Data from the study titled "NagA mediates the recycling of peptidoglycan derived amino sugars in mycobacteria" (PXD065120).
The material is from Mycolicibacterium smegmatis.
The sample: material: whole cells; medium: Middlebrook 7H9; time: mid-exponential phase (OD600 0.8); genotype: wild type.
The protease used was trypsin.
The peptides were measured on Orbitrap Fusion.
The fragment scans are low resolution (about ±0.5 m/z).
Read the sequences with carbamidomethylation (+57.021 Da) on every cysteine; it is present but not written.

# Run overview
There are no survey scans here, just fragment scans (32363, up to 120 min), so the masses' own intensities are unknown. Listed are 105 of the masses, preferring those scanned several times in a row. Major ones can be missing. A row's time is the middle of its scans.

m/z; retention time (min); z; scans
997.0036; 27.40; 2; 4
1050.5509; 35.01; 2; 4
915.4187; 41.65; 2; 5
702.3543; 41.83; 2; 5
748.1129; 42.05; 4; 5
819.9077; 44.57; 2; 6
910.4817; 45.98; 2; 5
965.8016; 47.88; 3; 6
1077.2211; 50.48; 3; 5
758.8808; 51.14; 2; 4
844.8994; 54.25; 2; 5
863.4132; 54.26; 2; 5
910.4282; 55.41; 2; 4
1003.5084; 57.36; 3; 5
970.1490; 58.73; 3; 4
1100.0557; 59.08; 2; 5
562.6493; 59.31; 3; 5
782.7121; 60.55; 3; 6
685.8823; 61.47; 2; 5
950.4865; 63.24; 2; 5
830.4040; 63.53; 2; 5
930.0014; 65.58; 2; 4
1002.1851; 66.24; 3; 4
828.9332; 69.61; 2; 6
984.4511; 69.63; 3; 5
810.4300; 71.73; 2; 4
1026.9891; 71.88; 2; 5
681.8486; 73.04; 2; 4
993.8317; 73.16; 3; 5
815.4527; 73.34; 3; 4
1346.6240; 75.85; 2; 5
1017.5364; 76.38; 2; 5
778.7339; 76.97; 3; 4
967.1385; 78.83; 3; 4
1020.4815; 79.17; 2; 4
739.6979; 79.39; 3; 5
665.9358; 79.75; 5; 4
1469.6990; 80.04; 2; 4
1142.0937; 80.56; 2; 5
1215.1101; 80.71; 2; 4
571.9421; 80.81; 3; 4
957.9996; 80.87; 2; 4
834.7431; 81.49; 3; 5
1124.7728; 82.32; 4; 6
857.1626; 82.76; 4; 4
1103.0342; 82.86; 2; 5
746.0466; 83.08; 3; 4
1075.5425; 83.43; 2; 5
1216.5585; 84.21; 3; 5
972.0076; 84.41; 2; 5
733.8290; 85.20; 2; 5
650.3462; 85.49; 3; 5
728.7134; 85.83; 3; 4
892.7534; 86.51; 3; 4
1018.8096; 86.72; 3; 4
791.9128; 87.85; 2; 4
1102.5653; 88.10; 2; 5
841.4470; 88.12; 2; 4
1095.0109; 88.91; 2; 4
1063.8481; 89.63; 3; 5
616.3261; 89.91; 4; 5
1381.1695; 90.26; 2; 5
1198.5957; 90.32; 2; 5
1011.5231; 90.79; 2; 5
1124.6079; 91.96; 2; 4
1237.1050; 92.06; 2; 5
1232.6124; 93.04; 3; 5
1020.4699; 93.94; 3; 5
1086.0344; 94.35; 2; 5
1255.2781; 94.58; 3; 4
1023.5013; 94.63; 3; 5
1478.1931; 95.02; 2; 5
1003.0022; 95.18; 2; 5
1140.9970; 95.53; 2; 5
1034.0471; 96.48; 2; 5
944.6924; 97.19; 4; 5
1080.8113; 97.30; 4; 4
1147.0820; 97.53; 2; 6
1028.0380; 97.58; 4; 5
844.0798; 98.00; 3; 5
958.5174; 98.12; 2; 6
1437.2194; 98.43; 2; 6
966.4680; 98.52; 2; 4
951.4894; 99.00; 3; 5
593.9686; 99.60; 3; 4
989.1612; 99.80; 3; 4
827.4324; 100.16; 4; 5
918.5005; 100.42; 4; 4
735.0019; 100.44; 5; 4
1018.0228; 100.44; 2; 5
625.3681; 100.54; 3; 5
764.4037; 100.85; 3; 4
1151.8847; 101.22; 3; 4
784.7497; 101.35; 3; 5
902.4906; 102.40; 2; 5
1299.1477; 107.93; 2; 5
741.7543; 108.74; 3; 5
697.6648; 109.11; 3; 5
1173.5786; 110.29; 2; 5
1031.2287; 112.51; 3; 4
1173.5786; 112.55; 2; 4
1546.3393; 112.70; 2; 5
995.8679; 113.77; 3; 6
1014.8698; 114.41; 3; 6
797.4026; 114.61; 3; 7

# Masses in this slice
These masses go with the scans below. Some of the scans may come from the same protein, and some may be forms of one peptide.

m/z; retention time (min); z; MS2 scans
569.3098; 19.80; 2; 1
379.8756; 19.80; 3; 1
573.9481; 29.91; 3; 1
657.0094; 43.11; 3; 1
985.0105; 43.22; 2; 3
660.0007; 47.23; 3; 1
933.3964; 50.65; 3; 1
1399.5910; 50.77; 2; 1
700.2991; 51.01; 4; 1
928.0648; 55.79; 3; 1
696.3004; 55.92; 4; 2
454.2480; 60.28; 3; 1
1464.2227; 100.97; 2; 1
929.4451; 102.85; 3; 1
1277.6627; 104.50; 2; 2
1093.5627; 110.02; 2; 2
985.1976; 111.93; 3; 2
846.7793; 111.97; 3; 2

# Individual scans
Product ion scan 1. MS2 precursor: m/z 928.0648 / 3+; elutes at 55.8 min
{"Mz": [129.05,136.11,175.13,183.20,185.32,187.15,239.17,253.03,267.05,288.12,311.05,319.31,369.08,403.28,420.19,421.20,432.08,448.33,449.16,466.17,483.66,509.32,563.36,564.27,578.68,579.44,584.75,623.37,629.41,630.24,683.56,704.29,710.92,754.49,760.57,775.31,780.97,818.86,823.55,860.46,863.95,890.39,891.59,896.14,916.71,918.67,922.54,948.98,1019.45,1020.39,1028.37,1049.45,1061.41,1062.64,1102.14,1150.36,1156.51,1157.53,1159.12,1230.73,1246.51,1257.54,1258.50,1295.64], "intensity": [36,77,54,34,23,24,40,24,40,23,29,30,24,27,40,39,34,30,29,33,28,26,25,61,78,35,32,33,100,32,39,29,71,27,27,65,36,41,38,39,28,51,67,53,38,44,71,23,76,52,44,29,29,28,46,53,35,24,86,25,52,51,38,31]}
Identified fragments: 175.13 is y1, 319.31 is y3, 420.19 is y4, 775.31 is y7, 890.39 is y8, 1019.45 is y9, 1156.51 is y10, 1257.54 is y11, 629.41 is y11++, 710.92 is y12++, 760.57 is y13++, 891.59 is y15++, 948.98 is y16++, 1028.37 is y18++, 1159.12 is y20++, 818.86 is y21+++, 466.17 is b4, 403.28 is y4-NH3, 448.33 is b4-H2O, 563.36 is b5-H2O, 564.27 is b5-NH3, 1246.51 is b11-NH3, 754.49 is b13-H2O++, 136.11 is Imm-Y, 1020.39 is y9 13C, 1157.53 is y10 13C, 1258.50 is y11 13C
Sequence: QSLHDFGTDFDVYTHEDSMHTSGR
Confidence in the match: 99%
Protein: Arginine--tRNA ligase (argS, Q9X5M0)

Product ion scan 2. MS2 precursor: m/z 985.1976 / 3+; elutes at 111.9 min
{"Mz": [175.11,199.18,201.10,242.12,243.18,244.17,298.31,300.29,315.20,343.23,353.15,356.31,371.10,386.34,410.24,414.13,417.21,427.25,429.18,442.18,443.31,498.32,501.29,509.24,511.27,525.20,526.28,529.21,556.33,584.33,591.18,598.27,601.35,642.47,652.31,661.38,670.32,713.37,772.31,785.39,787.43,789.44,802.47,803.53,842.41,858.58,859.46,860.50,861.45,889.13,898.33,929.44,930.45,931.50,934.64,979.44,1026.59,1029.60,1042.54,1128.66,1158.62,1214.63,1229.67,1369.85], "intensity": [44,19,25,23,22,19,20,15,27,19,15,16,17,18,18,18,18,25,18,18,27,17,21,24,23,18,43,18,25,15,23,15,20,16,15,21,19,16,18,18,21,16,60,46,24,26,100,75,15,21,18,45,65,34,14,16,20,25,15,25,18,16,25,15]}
Identified fragments: 175.11 is y1, 501.29 is y4, 802.47 is y7, 859.46 is y8, 930.45 is y9, 1029.60 is y10, 1158.62 is y11, 1229.67 is y12, 371.10 is b4, 670.32 is b6, 842.41 is b8, 1026.59 is b10, 652.31 is b6-H2O, 343.23 is a4, 713.37 is a7, 353.15 is b4-H2O or y6++, 785.39 is y16++ or y7-NH3, 979.44 is precursor-H2O+++, 931.50 is y9 13C
Sequence: ELAGWLATALTAADGIAVAEVAGPGFVNLR
Confidence in the match: 99%
Protein: Arginine--tRNA ligase (argS, Q9X5M0)

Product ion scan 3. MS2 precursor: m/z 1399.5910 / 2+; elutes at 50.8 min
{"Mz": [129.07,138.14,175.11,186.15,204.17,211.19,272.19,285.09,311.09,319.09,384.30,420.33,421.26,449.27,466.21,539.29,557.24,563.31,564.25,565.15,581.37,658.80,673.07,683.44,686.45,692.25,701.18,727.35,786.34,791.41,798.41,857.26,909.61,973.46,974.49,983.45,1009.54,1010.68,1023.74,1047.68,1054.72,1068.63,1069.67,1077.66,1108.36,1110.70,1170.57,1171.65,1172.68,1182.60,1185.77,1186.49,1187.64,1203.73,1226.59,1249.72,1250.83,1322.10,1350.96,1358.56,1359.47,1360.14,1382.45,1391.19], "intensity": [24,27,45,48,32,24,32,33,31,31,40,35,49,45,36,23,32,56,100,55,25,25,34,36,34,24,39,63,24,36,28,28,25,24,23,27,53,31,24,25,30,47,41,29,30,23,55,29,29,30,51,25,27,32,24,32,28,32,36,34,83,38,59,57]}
Relative to scan 1, the neutral mass is about 15.99 Da heavier. Shared peaks include that scan's b4, y1, y3 and y4. Shifted by that mass: that scan's y7 to 791.41.
Identified fragments: 175.11 is y1, 319.09 is y3, 420.33 is y4, 557.24 is y5, 791.41 is y7, 466.21 is b4, 581.37 is b5, 539.29 is y5-H2O, 1226.59 is y21-H2O++, 449.27 is b4-NH3, 563.31 is b5-H2O, 564.25 is b5-NH3, 983.45 is b9-H2O, 973.46 is a9
Sequence: QSLHDFGTDFDVYTHEDSM[+15.9949]HTSGR
Confidence in the match: 90%
Protein: Arginine--tRNA ligase (argS, Q9X5M0)

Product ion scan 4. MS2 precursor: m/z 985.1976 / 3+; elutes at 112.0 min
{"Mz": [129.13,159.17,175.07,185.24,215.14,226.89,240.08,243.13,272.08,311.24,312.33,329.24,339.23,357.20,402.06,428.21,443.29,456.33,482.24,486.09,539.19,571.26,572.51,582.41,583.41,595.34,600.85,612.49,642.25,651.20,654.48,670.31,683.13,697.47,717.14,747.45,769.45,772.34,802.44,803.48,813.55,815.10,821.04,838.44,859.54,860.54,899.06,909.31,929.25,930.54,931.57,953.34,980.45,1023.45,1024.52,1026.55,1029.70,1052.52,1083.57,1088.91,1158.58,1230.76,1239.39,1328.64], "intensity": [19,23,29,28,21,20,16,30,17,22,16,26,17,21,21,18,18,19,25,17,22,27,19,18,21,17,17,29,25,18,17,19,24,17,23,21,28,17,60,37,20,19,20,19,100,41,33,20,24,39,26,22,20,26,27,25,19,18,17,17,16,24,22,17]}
Same precursor as scan 2 and at about the same time. The peaks in common include that scan's b6, b10, y1, y7, y8, y9, y10 and y11.
Identified fragments: 175.07 is y1, 802.44 is y7, 859.54 is y8, 930.54 is y9, 1029.70 is y10, 1158.58 is y11, 1328.64 is y13, 243.13 is b2, 670.31 is b6, 1026.55 is b10, 813.55 is b17++, 539.19 is b5-H2O, 215.14 is a2, 159.17 is Imm-W, 803.48 is y7 13C, 860.54 is y8 13C, 931.57 is y9 13C
Sequence: ELAGWLATALTAADGIAVAEVAGPGFVNLR
Confidence in the match: 90%
Protein: Arginine--tRNA ligase (argS, Q9X5M0)

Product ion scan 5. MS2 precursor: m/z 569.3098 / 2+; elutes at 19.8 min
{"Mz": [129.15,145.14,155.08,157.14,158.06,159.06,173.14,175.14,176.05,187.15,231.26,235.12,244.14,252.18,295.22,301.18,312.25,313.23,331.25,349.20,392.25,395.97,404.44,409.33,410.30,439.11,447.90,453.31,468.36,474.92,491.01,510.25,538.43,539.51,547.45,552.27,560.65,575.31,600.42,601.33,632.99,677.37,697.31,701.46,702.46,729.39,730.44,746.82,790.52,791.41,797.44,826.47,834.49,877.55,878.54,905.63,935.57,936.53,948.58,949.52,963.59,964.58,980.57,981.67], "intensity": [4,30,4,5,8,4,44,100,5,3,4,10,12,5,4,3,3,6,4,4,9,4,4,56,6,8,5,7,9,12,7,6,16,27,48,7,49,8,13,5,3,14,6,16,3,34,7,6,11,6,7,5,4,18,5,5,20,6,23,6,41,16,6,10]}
Identified fragments: 175.14 is y1, 312.25 is y2, 409.33 is y3, 538.43 is y4, 447.90 is y7++, 173.14 is b2, 244.14 is b3, 331.25 is b4, 600.42 is b6, 729.39 is b7, 826.47 is b8, 963.59 is b9, 157.14 is y1-H2O, 158.06 is y1-NH3, 295.22 is y2-NH3, 392.25 is y3-NH3, 677.37 is y5-NH3, 790.52 is y6-NH3, 877.55 is y7-NH3, 948.58 is y8-NH3, 155.08 is b2-H2O, 313.23 is b4-H2O, 145.14 is a2, 701.46 is a7, 935.57 is a9, 560.65 is precursor-H2O++, 410.30 is y3 13C, 601.33 is b6 13C, 730.44 is b7 13C, 791.41 is y6-NH3 13C, 878.54 is y7-NH3 13C, 949.52 is y8-NH3 13C, 964.58 is b9 13C
Sequence: TAASLREPHR
Confidence in the match: 99%
Protein: Arginine--tRNA ligase (argS, Q9X5M0)

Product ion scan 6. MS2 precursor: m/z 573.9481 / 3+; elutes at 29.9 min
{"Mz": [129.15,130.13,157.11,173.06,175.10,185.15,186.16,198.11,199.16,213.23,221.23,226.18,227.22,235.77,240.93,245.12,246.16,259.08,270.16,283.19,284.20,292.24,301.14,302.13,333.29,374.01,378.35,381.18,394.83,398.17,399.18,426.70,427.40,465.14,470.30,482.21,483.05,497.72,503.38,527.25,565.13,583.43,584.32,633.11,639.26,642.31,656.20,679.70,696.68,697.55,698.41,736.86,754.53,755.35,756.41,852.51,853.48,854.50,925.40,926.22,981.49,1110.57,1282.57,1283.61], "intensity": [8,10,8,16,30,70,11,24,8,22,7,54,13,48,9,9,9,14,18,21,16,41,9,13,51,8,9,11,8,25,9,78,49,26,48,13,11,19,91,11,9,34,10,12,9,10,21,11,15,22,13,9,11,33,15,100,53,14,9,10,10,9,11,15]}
Identified fragments: 175.10 is y1, 246.16 is y2, 333.29 is y3, 470.30 is y4, 235.77 is y4++, 583.43 is y5, 698.41 is y6, 755.35 is y7, 378.35 is y7++, 852.51 is y8, 426.70 is y8++, 981.49 is y9, 1110.57 is y10, 1282.57 is y12, 754.53 is y14++, 213.23 is b2, 157.11 is y1-H2O, 185.15 is a2, 292.24 is b3-H2O or y5++, 584.32 is y5 13C, 756.41 is y7 13C, 853.48 is y8 13C
Sequence: VLPQGDEEPGDLHSAR
Confidence in the match: 99%
Protein: Arginine--tRNA ligase (argS, Q9X5M0)

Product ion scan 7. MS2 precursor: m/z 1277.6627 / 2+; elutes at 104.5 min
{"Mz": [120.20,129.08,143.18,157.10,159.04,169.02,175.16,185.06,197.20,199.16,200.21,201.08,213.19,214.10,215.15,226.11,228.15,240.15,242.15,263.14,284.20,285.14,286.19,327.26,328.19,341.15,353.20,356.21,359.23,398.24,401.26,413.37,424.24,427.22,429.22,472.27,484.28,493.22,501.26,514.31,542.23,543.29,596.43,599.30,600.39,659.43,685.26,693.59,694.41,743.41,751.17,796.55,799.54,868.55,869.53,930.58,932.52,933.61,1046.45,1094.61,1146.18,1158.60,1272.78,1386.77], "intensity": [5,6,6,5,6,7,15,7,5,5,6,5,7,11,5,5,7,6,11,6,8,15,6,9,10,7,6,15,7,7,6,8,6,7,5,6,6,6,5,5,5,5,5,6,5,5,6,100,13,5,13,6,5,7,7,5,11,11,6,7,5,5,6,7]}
Identified fragments: 175.16 is y1, 501.26 is y4, 600.39 is y5, 932.52 is y8, 1158.60 is y10, 1386.77 is y12, 693.59 is y12++, 743.41 is y13++, 143.18 is b2, 214.10 is b3, 285.14 is b4, 356.21 is b5, 157.10 is y1-H2O, 484.28 is y4-NH3, 328.19 is a5
Sequence: AAAAALGDDPDTVEVLIGQM[+15.9949]VNLVR
Confidence in the match: 90%
Protein: Arginine--tRNA ligase (argS, Q9X5M0)

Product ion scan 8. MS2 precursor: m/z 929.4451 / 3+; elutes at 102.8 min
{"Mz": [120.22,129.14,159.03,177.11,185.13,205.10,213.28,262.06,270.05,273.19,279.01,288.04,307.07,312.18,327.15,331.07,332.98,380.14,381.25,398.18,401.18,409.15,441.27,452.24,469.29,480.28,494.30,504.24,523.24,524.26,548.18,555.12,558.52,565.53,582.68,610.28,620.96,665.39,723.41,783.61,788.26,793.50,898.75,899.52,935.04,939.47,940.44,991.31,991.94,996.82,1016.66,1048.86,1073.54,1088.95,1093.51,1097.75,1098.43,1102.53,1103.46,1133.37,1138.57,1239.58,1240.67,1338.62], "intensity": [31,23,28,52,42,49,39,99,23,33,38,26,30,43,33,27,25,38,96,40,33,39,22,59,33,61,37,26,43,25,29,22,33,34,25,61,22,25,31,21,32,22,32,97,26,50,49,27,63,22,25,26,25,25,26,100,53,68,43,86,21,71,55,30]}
Identified fragments: 523.24 is y5, 610.28 is y6, 723.41 is y7, 939.47 is y9, 1102.53 is y10, 1239.58 is y11, 1338.62 is y12, 898.75 is y16++, 991.94 is y19++, 1048.86 is y20++, 1097.75 is y21++, 1133.37 is y22++, 205.10 is b2, 262.06 is b3, 409.15 is b4, 504.24 is b5-H2O, 177.11 is a2, 120.22 is Imm-F, 1103.46 is y10 13C, 1240.67 is y11 13C
Sequence: GFGFIAPDGGAPDVFVHYSEISGSGFR
Confidence in the match: 99%
Protein: Probable cold shock protein A (MSMEG_0559, A0QPY2)

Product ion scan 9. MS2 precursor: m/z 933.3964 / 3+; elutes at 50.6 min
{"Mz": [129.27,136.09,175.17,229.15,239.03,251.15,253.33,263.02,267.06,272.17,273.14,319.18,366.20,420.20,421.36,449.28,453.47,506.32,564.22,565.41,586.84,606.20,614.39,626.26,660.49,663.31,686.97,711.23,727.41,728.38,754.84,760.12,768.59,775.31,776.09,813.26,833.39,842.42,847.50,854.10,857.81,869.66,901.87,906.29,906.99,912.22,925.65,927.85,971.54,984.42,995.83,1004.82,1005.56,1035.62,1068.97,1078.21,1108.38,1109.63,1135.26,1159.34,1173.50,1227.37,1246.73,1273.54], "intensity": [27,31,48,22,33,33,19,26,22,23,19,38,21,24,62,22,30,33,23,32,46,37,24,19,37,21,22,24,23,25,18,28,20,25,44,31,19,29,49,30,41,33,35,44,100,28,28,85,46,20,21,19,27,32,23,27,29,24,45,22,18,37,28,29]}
The same neutral mass as scan 3, in a different charge state and at about the same time. Recurring here: scan 3's y1, y3 and y4.
Identified fragments: 175.17 is y1, 319.18 is y3, 420.20 is y4, 906.29 is y8, 1035.62 is y9, 586.84 is y10++, 1273.54 is y11, 768.59 is y13++, 728.38 is b6, 1004.82 is b17++, 449.28 is b4-NH3, 564.22 is b5-NH3, 711.23 is b6-NH3, 984.42 is b9-NH3, 136.09 is Imm-Y
Sequence: QSLHDFGTDFDVYTHEDSM[+15.9949]HTSGR
Confidence in the match: 90%
Protein: Arginine--tRNA ligase (argS, Q9X5M0)

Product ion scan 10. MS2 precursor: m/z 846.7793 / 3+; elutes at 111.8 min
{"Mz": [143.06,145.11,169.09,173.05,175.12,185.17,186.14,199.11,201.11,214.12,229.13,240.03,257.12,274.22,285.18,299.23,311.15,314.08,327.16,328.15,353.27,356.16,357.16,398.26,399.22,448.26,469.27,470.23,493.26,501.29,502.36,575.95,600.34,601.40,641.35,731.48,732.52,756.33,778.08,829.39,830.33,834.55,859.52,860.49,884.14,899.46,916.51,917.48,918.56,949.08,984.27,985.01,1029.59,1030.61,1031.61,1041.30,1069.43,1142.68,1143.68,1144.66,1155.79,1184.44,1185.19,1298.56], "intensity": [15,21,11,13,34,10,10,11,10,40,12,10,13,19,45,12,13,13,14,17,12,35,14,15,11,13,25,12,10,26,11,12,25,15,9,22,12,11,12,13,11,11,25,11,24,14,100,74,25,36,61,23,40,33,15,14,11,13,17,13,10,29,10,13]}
Relative to scan 7, the neutral mass is about 15.99 Da lighter. The peaks in common include scan 7's b2, b3, b4, b5, y1, y4 and y5. Shifted by that mass: that scan's y8 to 916.51, y10 to 1142.68.
Identified fragments: 175.12 is y1, 274.22 is y2, 501.29 is y4, 600.34 is y5, 731.48 is y6, 859.52 is y7, 916.51 is y8, 1029.59 is y9, 1142.68 is y10, 143.06 is b2, 214.12 is b3, 285.18 is b4, 356.16 is b5, 469.27 is b6, 641.35 is b8, 756.33 is b9, 1069.43 is b12, 899.46 is y8-NH3, 575.95 is b13-H2O++, 257.12 is y2-NH3 or a4, 502.36 is y4 13C, 732.52 is y6 13C, 860.49 is y7 13C, 917.48 is y8 13C
Sequence: AAAAALGDDPDTVEVLIGQMVNLVR
Confidence in the match: 99%
Protein: Arginine--tRNA ligase (argS, Q9X5M0)

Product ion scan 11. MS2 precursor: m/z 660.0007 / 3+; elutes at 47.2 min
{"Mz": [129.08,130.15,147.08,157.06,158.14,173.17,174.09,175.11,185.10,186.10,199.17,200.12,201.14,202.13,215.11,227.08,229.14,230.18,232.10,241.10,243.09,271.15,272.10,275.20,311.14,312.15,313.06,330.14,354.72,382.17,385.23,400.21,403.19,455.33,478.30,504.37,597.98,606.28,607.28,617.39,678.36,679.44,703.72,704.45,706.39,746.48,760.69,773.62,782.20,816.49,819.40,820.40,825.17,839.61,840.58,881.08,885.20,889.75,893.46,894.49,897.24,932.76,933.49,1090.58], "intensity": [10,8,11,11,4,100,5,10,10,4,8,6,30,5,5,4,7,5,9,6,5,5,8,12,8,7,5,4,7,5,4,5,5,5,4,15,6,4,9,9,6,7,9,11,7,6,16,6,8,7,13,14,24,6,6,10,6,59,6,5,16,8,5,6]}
Identified fragments: 147.08 is y1, 275.20 is y3, 403.19 is y4, 504.37 is y5, 617.39 is y6, 746.48 is y7, 893.46 is y8, 703.72 is y12++, 760.69 is y13++, 825.17 is y14++, 889.75 is y15++, 201.14 is b2, 330.14 is b3, 881.08 is b15++, 129.08 is y1-H2O, 385.23 is y4-H2O, 173.17 is a2
Sequence: SLEENQRVEFEITQGAK
Confidence in the match: 99%
Protein: Probable cold shock protein A (MSMEG_0559, A0QPY2)

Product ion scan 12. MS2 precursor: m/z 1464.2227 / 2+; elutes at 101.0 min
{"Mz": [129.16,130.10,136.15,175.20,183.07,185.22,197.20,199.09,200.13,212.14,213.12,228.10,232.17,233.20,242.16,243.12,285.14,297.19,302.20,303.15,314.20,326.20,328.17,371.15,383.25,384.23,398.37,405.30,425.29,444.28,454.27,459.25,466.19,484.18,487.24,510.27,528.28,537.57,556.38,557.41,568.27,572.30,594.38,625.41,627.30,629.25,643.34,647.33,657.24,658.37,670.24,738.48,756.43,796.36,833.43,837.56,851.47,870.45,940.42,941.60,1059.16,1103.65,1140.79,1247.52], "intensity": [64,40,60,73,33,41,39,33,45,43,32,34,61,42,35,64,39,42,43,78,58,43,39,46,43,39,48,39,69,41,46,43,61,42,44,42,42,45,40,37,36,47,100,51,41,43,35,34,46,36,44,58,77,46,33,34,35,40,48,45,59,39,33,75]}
Identified fragments: 175.20 is y1, 232.17 is y2, 303.15 is y3, 466.19 is y4, 594.38 is y5, 796.36 is y7, 940.42 is y9, 1247.52 is y12, 243.12 is b2, 314.20 is b3, 657.24 is b7, 756.43 is b8, 285.14 is y3-H2O, 383.25 is b4-H2O, 454.27 is b5-H2O, 851.47 is b9-H2O, 136.15 is Imm-Y
Sequence: IEASAQGVIITNVLAAEGSYGSSDQYAGR
Confidence in the match: 90%
Protein: Arginine--tRNA ligase (argS, Q9X5M0)

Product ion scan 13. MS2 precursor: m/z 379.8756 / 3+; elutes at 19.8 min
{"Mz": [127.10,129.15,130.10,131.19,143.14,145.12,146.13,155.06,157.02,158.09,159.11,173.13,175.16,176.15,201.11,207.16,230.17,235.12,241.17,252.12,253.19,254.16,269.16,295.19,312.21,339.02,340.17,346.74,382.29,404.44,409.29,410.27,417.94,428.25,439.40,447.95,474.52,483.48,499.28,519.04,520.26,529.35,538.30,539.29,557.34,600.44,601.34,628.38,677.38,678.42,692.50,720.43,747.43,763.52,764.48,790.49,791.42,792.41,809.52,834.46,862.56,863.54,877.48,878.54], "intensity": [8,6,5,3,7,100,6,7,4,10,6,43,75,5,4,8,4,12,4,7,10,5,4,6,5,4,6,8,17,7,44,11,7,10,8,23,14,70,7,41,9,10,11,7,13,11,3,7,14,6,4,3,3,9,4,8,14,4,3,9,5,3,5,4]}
The same neutral mass as scan 5, at another charge and at about the same time. Recurring here: that scan's b2, b6, y1, y2, y3, y4 and y7++.
Identified fragments: 175.16 is y1, 312.21 is y2, 409.29 is y3, 538.30 is y4, 404.44 is y6++, 447.95 is y7++, 483.48 is y8++, 519.04 is y9++, 173.13 is b2, 600.44 is b6, 158.09 is y1-NH3, 295.19 is y2-NH3, 677.38 is y5-NH3, 790.49 is y6-NH3, 877.48 is y7-NH3, 474.52 is y8-H2O++, 145.12 is a2, 410.27 is y3 13C, 601.34 is b6 13C, 678.42 is y5-NH3 13C
Sequence: TAASLREPHR
Confidence in the match: 99%
Protein: Arginine--tRNA ligase (argS, Q9X5M0)

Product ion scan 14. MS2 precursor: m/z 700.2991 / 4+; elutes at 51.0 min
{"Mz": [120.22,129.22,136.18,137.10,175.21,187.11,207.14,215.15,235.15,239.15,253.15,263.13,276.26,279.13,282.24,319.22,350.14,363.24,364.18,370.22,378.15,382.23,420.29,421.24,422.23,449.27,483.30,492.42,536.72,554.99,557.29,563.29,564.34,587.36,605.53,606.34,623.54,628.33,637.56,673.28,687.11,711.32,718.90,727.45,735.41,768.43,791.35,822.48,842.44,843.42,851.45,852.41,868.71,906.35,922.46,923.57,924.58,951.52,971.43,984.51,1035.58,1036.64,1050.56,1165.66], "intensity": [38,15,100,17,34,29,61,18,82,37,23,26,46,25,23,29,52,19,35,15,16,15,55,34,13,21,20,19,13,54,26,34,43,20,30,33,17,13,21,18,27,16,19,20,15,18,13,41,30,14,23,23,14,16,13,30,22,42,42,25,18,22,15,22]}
The same neutral mass as scan 9, in a different charge state and at about the same time. The peaks in common include that scan's y1, y3, y4, y8 and y9.
Identified fragments: 175.21 is y1, 319.22 is y3, 420.29 is y4, 557.29 is y5, 791.35 is y7, 906.35 is y8, 1035.58 is y9, 637.56 is y11++, 718.90 is y12++, 215.15 is y2-NH3, 449.27 is b4-NH3, 563.29 is b5-H2O, 564.34 is b5-NH3, 711.32 is b6-NH3, 984.51 is b9-NH3, 768.43 is y13++ or b7-NH3, 120.22 is Imm-F, 136.18 is Imm-Y
Sequence: QSLHDFGTDFDVYTHEDSM[+15.9949]HTSGR
Confidence in the match: 99%
Protein: Arginine--tRNA ligase (argS, Q9X5M0)

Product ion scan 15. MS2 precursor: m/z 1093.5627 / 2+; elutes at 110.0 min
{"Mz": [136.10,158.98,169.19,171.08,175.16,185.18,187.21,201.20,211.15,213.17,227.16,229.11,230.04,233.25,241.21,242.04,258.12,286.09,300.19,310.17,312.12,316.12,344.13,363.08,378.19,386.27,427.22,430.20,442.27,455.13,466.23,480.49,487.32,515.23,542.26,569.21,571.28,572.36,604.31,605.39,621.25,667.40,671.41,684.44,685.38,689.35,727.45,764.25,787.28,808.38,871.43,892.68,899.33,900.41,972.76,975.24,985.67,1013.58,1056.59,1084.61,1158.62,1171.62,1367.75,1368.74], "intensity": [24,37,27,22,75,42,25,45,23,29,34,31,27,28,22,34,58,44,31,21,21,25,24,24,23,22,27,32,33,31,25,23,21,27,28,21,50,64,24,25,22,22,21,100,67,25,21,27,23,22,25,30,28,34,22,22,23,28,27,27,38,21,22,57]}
Identified fragments: 175.16 is y1, 571.28 is y4, 684.44 is y5, 1056.59 is y8, 1367.75 is y11, 286.09 is b2, 667.40 is y5-NH3, 899.33 is b8-NH3, 258.12 is a2, 1084.61 is precursor-H2O++
Sequence: WVSQFGNPLTWADLPWLR
Confidence in the match: 90%
Protein: Lactate 2-monooxygenase (MSMEG_2512, A0QVB2)

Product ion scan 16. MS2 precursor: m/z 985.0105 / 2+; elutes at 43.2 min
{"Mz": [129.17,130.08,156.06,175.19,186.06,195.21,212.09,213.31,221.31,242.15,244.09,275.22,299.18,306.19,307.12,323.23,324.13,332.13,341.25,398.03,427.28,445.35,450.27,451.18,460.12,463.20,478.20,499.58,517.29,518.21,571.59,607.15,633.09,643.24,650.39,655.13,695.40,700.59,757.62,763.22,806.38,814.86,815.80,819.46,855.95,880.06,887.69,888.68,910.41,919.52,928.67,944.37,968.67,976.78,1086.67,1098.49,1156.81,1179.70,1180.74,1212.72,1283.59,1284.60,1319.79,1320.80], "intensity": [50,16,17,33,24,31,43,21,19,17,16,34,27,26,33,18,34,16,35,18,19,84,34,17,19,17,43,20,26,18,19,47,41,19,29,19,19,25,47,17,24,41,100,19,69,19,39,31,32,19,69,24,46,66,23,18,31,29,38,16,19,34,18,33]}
Identified fragments: 275.22 is y2, 332.13 is y3, 445.35 is y4, 757.62 is y7, 1156.81 is y11, 1319.79 is y12, 814.86 is y15++, 212.09 is b2, 341.25 is b3, 478.20 is b4, 650.39 is b6, 1283.59 is b12, 819.46 is b15++, 129.17 is y1-H2O, 427.28 is y4-H2O, 323.23 is b3-H2O, 324.13 is b3-NH3, 460.12 is b4-H2O, 517.29 is b5-H2O, 450.27 is a4
Sequence: NPEHGDYATNLALQLGKK
Confidence in the match: 99%
Protein: Arginine--tRNA ligase (argS, Q9X5M0)

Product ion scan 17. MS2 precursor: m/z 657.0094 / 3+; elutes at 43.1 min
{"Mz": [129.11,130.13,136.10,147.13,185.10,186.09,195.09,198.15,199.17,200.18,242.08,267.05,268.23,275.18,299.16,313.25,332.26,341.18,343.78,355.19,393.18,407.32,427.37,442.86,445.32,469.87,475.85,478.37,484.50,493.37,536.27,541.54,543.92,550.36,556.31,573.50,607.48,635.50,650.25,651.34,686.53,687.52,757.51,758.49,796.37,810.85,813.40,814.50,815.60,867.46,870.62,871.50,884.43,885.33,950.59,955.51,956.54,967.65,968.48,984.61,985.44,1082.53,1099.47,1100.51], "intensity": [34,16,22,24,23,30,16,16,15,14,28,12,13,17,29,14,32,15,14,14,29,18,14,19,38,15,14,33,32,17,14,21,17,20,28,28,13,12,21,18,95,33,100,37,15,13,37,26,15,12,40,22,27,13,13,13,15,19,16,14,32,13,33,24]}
The same neutral mass as scan 16, in a different charge state and at about the same time. The peaks in common include that scan's b3, b4, b6, y2, y3, y4 and y7.
Identified fragments: 147.13 is y1, 275.18 is y2, 332.26 is y3, 445.32 is y4, 573.50 is y5, 686.53 is y6, 343.78 is y6++, 757.51 is y7, 870.62 is y8, 984.61 is y9, 341.18 is b3, 478.37 is b4, 268.23 is b5++, 650.25 is b6, 813.40 is b7, 407.32 is b7++, 884.43 is b8, 442.86 is b8++, 985.44 is b9, 1099.47 is b10, 550.36 is b10++, 129.11 is y1-H2O, 427.37 is y4-H2O, 967.65 is y9-NH3, 195.09 is b2-NH3, 796.37 is b7-NH3, 313.25 is a3, 136.10 is Imm-Y, 687.52 is y6 13C, 758.49 is y7 13C, 871.50 is y8 13C, 885.33 is b8 13C, 1100.51 is b10 13C
Sequence: NPEHGDYATNLALQLGKK
Confidence in the match: 99%
Protein: Arginine--tRNA ligase (argS, Q9X5M0)

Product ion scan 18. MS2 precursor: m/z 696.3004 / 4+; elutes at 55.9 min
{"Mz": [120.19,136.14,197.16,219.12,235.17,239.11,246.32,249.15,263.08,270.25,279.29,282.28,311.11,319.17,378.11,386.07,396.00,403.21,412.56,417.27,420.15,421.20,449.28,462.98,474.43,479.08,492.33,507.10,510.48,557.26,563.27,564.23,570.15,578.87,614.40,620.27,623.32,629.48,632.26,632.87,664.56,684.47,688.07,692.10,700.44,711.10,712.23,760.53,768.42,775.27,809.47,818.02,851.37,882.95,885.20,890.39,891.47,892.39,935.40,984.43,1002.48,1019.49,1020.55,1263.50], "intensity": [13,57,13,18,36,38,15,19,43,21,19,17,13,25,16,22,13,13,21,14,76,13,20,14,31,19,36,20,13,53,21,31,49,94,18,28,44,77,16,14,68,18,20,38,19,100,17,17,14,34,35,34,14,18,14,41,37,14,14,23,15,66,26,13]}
The same neutral mass as scan 1, in a different charge state and at about the same time. Shared peaks include that scan's y3, y4, y7, y8, y9, y11++, y12++ and y13++.
Identified fragments: 319.17 is y3, 420.15 is y4, 557.26 is y5, 279.29 is y5++, 775.27 is y7, 890.39 is y8, 1019.49 is y9, 510.48 is y9++, 578.87 is y10++, 629.48 is y11++, 711.10 is y12++, 474.43 is y12+++, 760.53 is y13++, 818.02 is y14++, 1263.50 is b11, 403.21 is y4-NH3, 1002.48 is y9-NH3, 311.11 is b3-H2O, 449.28 is b4-NH3, 563.27 is b5-H2O, 564.23 is b5-NH3, 768.42 is b7-NH3, 984.43 is b9-NH3, 692.10 is precursor-H2O++++, 120.19 is Imm-F, 136.14 is Imm-Y, 421.20 is y4 13C, 1020.55 is y9 13C
Sequence: QSLHDFGTDFDVYTHEDSMHTSGR
Confidence in the match: 99%
Protein: Arginine--tRNA ligase (argS, Q9X5M0)

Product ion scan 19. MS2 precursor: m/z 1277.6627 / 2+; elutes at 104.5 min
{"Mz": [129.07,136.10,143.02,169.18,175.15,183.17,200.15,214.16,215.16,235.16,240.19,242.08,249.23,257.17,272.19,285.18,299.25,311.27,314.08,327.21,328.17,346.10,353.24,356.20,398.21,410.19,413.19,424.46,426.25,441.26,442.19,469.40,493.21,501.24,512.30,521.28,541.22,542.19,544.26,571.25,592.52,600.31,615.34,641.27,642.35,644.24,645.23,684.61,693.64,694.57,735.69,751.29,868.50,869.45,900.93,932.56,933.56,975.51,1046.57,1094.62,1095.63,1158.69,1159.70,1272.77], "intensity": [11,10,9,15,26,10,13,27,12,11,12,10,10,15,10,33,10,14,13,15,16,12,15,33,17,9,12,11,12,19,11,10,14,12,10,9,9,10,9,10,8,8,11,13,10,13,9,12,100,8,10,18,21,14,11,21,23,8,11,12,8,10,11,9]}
The same precursor as scan 7 and at about the same time. Shared peaks include that scan's b4, b5, y1, y4, y5, y8, y10 and y12++.
Identified fragments: 175.15 is y1, 501.24 is y4, 600.31 is y5, 932.56 is y8, 1158.69 is y10, 693.64 is y12++, 143.02 is b2, 214.16 is b3, 285.18 is b4, 356.20 is b5, 469.40 is b6, 641.27 is b8, 328.17 is a5, 441.26 is a6, 257.17 is a4 or y2-NH3
Sequence: AAAAALGDDPDTVEVLIGQM[+15.9949]VNLVR
Confidence in the match: 99%
Protein: Arginine--tRNA ligase (argS, Q9X5M0)

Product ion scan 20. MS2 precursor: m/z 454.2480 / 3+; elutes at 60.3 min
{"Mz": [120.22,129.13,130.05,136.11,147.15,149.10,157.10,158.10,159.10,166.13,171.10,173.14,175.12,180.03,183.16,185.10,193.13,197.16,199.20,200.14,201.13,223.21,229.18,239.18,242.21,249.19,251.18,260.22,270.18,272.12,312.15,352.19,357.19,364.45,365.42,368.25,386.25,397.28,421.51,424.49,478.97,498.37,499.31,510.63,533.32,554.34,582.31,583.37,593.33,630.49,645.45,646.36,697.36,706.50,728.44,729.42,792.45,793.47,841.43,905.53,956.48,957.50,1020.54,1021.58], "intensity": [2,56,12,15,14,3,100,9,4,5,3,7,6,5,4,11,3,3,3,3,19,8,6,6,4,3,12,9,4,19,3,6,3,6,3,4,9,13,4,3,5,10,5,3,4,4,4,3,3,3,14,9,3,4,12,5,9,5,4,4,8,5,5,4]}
Identified fragments: 147.15 is y1, 260.22 is y2, 397.28 is y3, 199.20 is y3++, 498.37 is y4, 645.45 is y5, 792.45 is y6, 905.53 is y7, 1020.54 is y8, 185.10 is b2, 129.13 is y1-H2O, 157.10 is a2, 120.22 is Imm-F, 499.31 is y4 13C, 793.47 is y6 13C, 1021.58 is y8 13C
Sequence: AIGVDLM[+15.9949]FTHIK
Confidence in the match: 99%
Protein: Arginine--tRNA ligase (argS, Q9X5M0)

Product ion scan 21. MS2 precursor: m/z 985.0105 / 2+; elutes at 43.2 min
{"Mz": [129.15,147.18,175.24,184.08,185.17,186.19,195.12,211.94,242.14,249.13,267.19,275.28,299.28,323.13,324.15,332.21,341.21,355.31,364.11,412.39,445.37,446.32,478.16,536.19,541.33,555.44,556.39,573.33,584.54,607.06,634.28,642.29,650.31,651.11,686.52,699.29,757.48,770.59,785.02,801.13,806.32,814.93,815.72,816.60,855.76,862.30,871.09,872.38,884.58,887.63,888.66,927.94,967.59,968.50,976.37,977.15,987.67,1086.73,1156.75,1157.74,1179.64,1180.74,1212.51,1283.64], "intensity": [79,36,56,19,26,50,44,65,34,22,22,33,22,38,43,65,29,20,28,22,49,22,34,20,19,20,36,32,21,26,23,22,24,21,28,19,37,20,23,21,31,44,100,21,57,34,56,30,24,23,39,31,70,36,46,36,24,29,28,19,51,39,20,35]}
Same precursor as scan 16 and at about the same time. Recurring here: scan 16's b6, b12, y2, y3, y4, y7, y11 and y15++.
Identified fragments: 147.18 is y1, 275.28 is y2, 332.21 is y3, 445.37 is y4, 573.33 is y5, 686.52 is y6, 757.48 is y7, 1156.75 is y11, 814.93 is y15++, 927.94 is y17++, 341.21 is b3, 478.16 is b4, 650.31 is b6, 1212.51 is b11, 1283.64 is b12, 642.29 is b12++, 129.15 is y1-H2O, 555.44 is y5-H2O, 195.12 is b2-NH3, 323.13 is b3-H2O, 324.15 is b3-NH3, 184.08 is a2, 976.37 is precursor-H2O++, 1157.74 is y11 13C
Sequence: NPEHGDYATNLALQLGKK
Confidence in the match: 99%
Protein: Arginine--tRNA ligase (argS, Q9X5M0)

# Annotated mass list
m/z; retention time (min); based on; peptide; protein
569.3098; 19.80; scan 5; TAASLREPHR; argS
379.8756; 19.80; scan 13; TAASLREPHR; argS
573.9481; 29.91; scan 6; VLPQGDEEPGDLHSAR; argS
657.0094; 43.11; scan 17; NPEHGDYATNLALQLGKK; argS
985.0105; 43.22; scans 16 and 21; NPEHGDYATNLALQLGKK; argS
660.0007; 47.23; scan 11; SLEENQRVEFEITQGAK; Probable cold shock protein A (A0QPY2)
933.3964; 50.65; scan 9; QSLHDFGTDFDVYTHEDSM[+15.9949]HTSGR; argS
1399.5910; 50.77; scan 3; QSLHDFGTDFDVYTHEDSM[+15.9949]HTSGR; argS
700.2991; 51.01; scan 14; QSLHDFGTDFDVYTHEDSM[+15.9949]HTSGR; argS
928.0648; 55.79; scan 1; QSLHDFGTDFDVYTHEDSMHTSGR; argS
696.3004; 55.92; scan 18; QSLHDFGTDFDVYTHEDSMHTSGR; argS
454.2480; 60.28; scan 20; AIGVDLM[+15.9949]FTHIK; argS
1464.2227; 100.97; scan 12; IEASAQGVIITNVLAAEGSYGSSDQYAGR; argS
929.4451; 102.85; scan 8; GFGFIAPDGGAPDVFVHYSEISGSGFR; Probable cold shock protein A (A0QPY2)
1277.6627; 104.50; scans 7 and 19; AAAAALGDDPDTVEVLIGQM[+15.9949]VNLVR; argS
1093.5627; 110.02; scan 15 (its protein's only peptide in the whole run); WVSQFGNPLTWADLPWLR; Lactate 2-monooxygenase (A0QVB2) (rests on one peptide)
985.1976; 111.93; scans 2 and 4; ELAGWLATALTAADGIAVAEVAGPGFVNLR; argS
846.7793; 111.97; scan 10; AAAAALGDDPDTVEVLIGQMVNLVR; argS

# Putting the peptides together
- Scans 1, 2, 3, 4, 5, 6, 7, 9, 10, 12, 13, 14, 16, 17, 18, 19, 20 and 21: 8 peptides of Arginine--tRNA ligase (argS, Q9X5M0). These scans cover residues 39-56, 63-121, 228-263, 344-368, 479-488 and 509-524 of its 550 residues.
- Scans 8 and 11: 2 peptides of Probable cold shock protein A (MSMEG_0559, A0QPY2). These scans cover residues 14-57 of its 67 residues.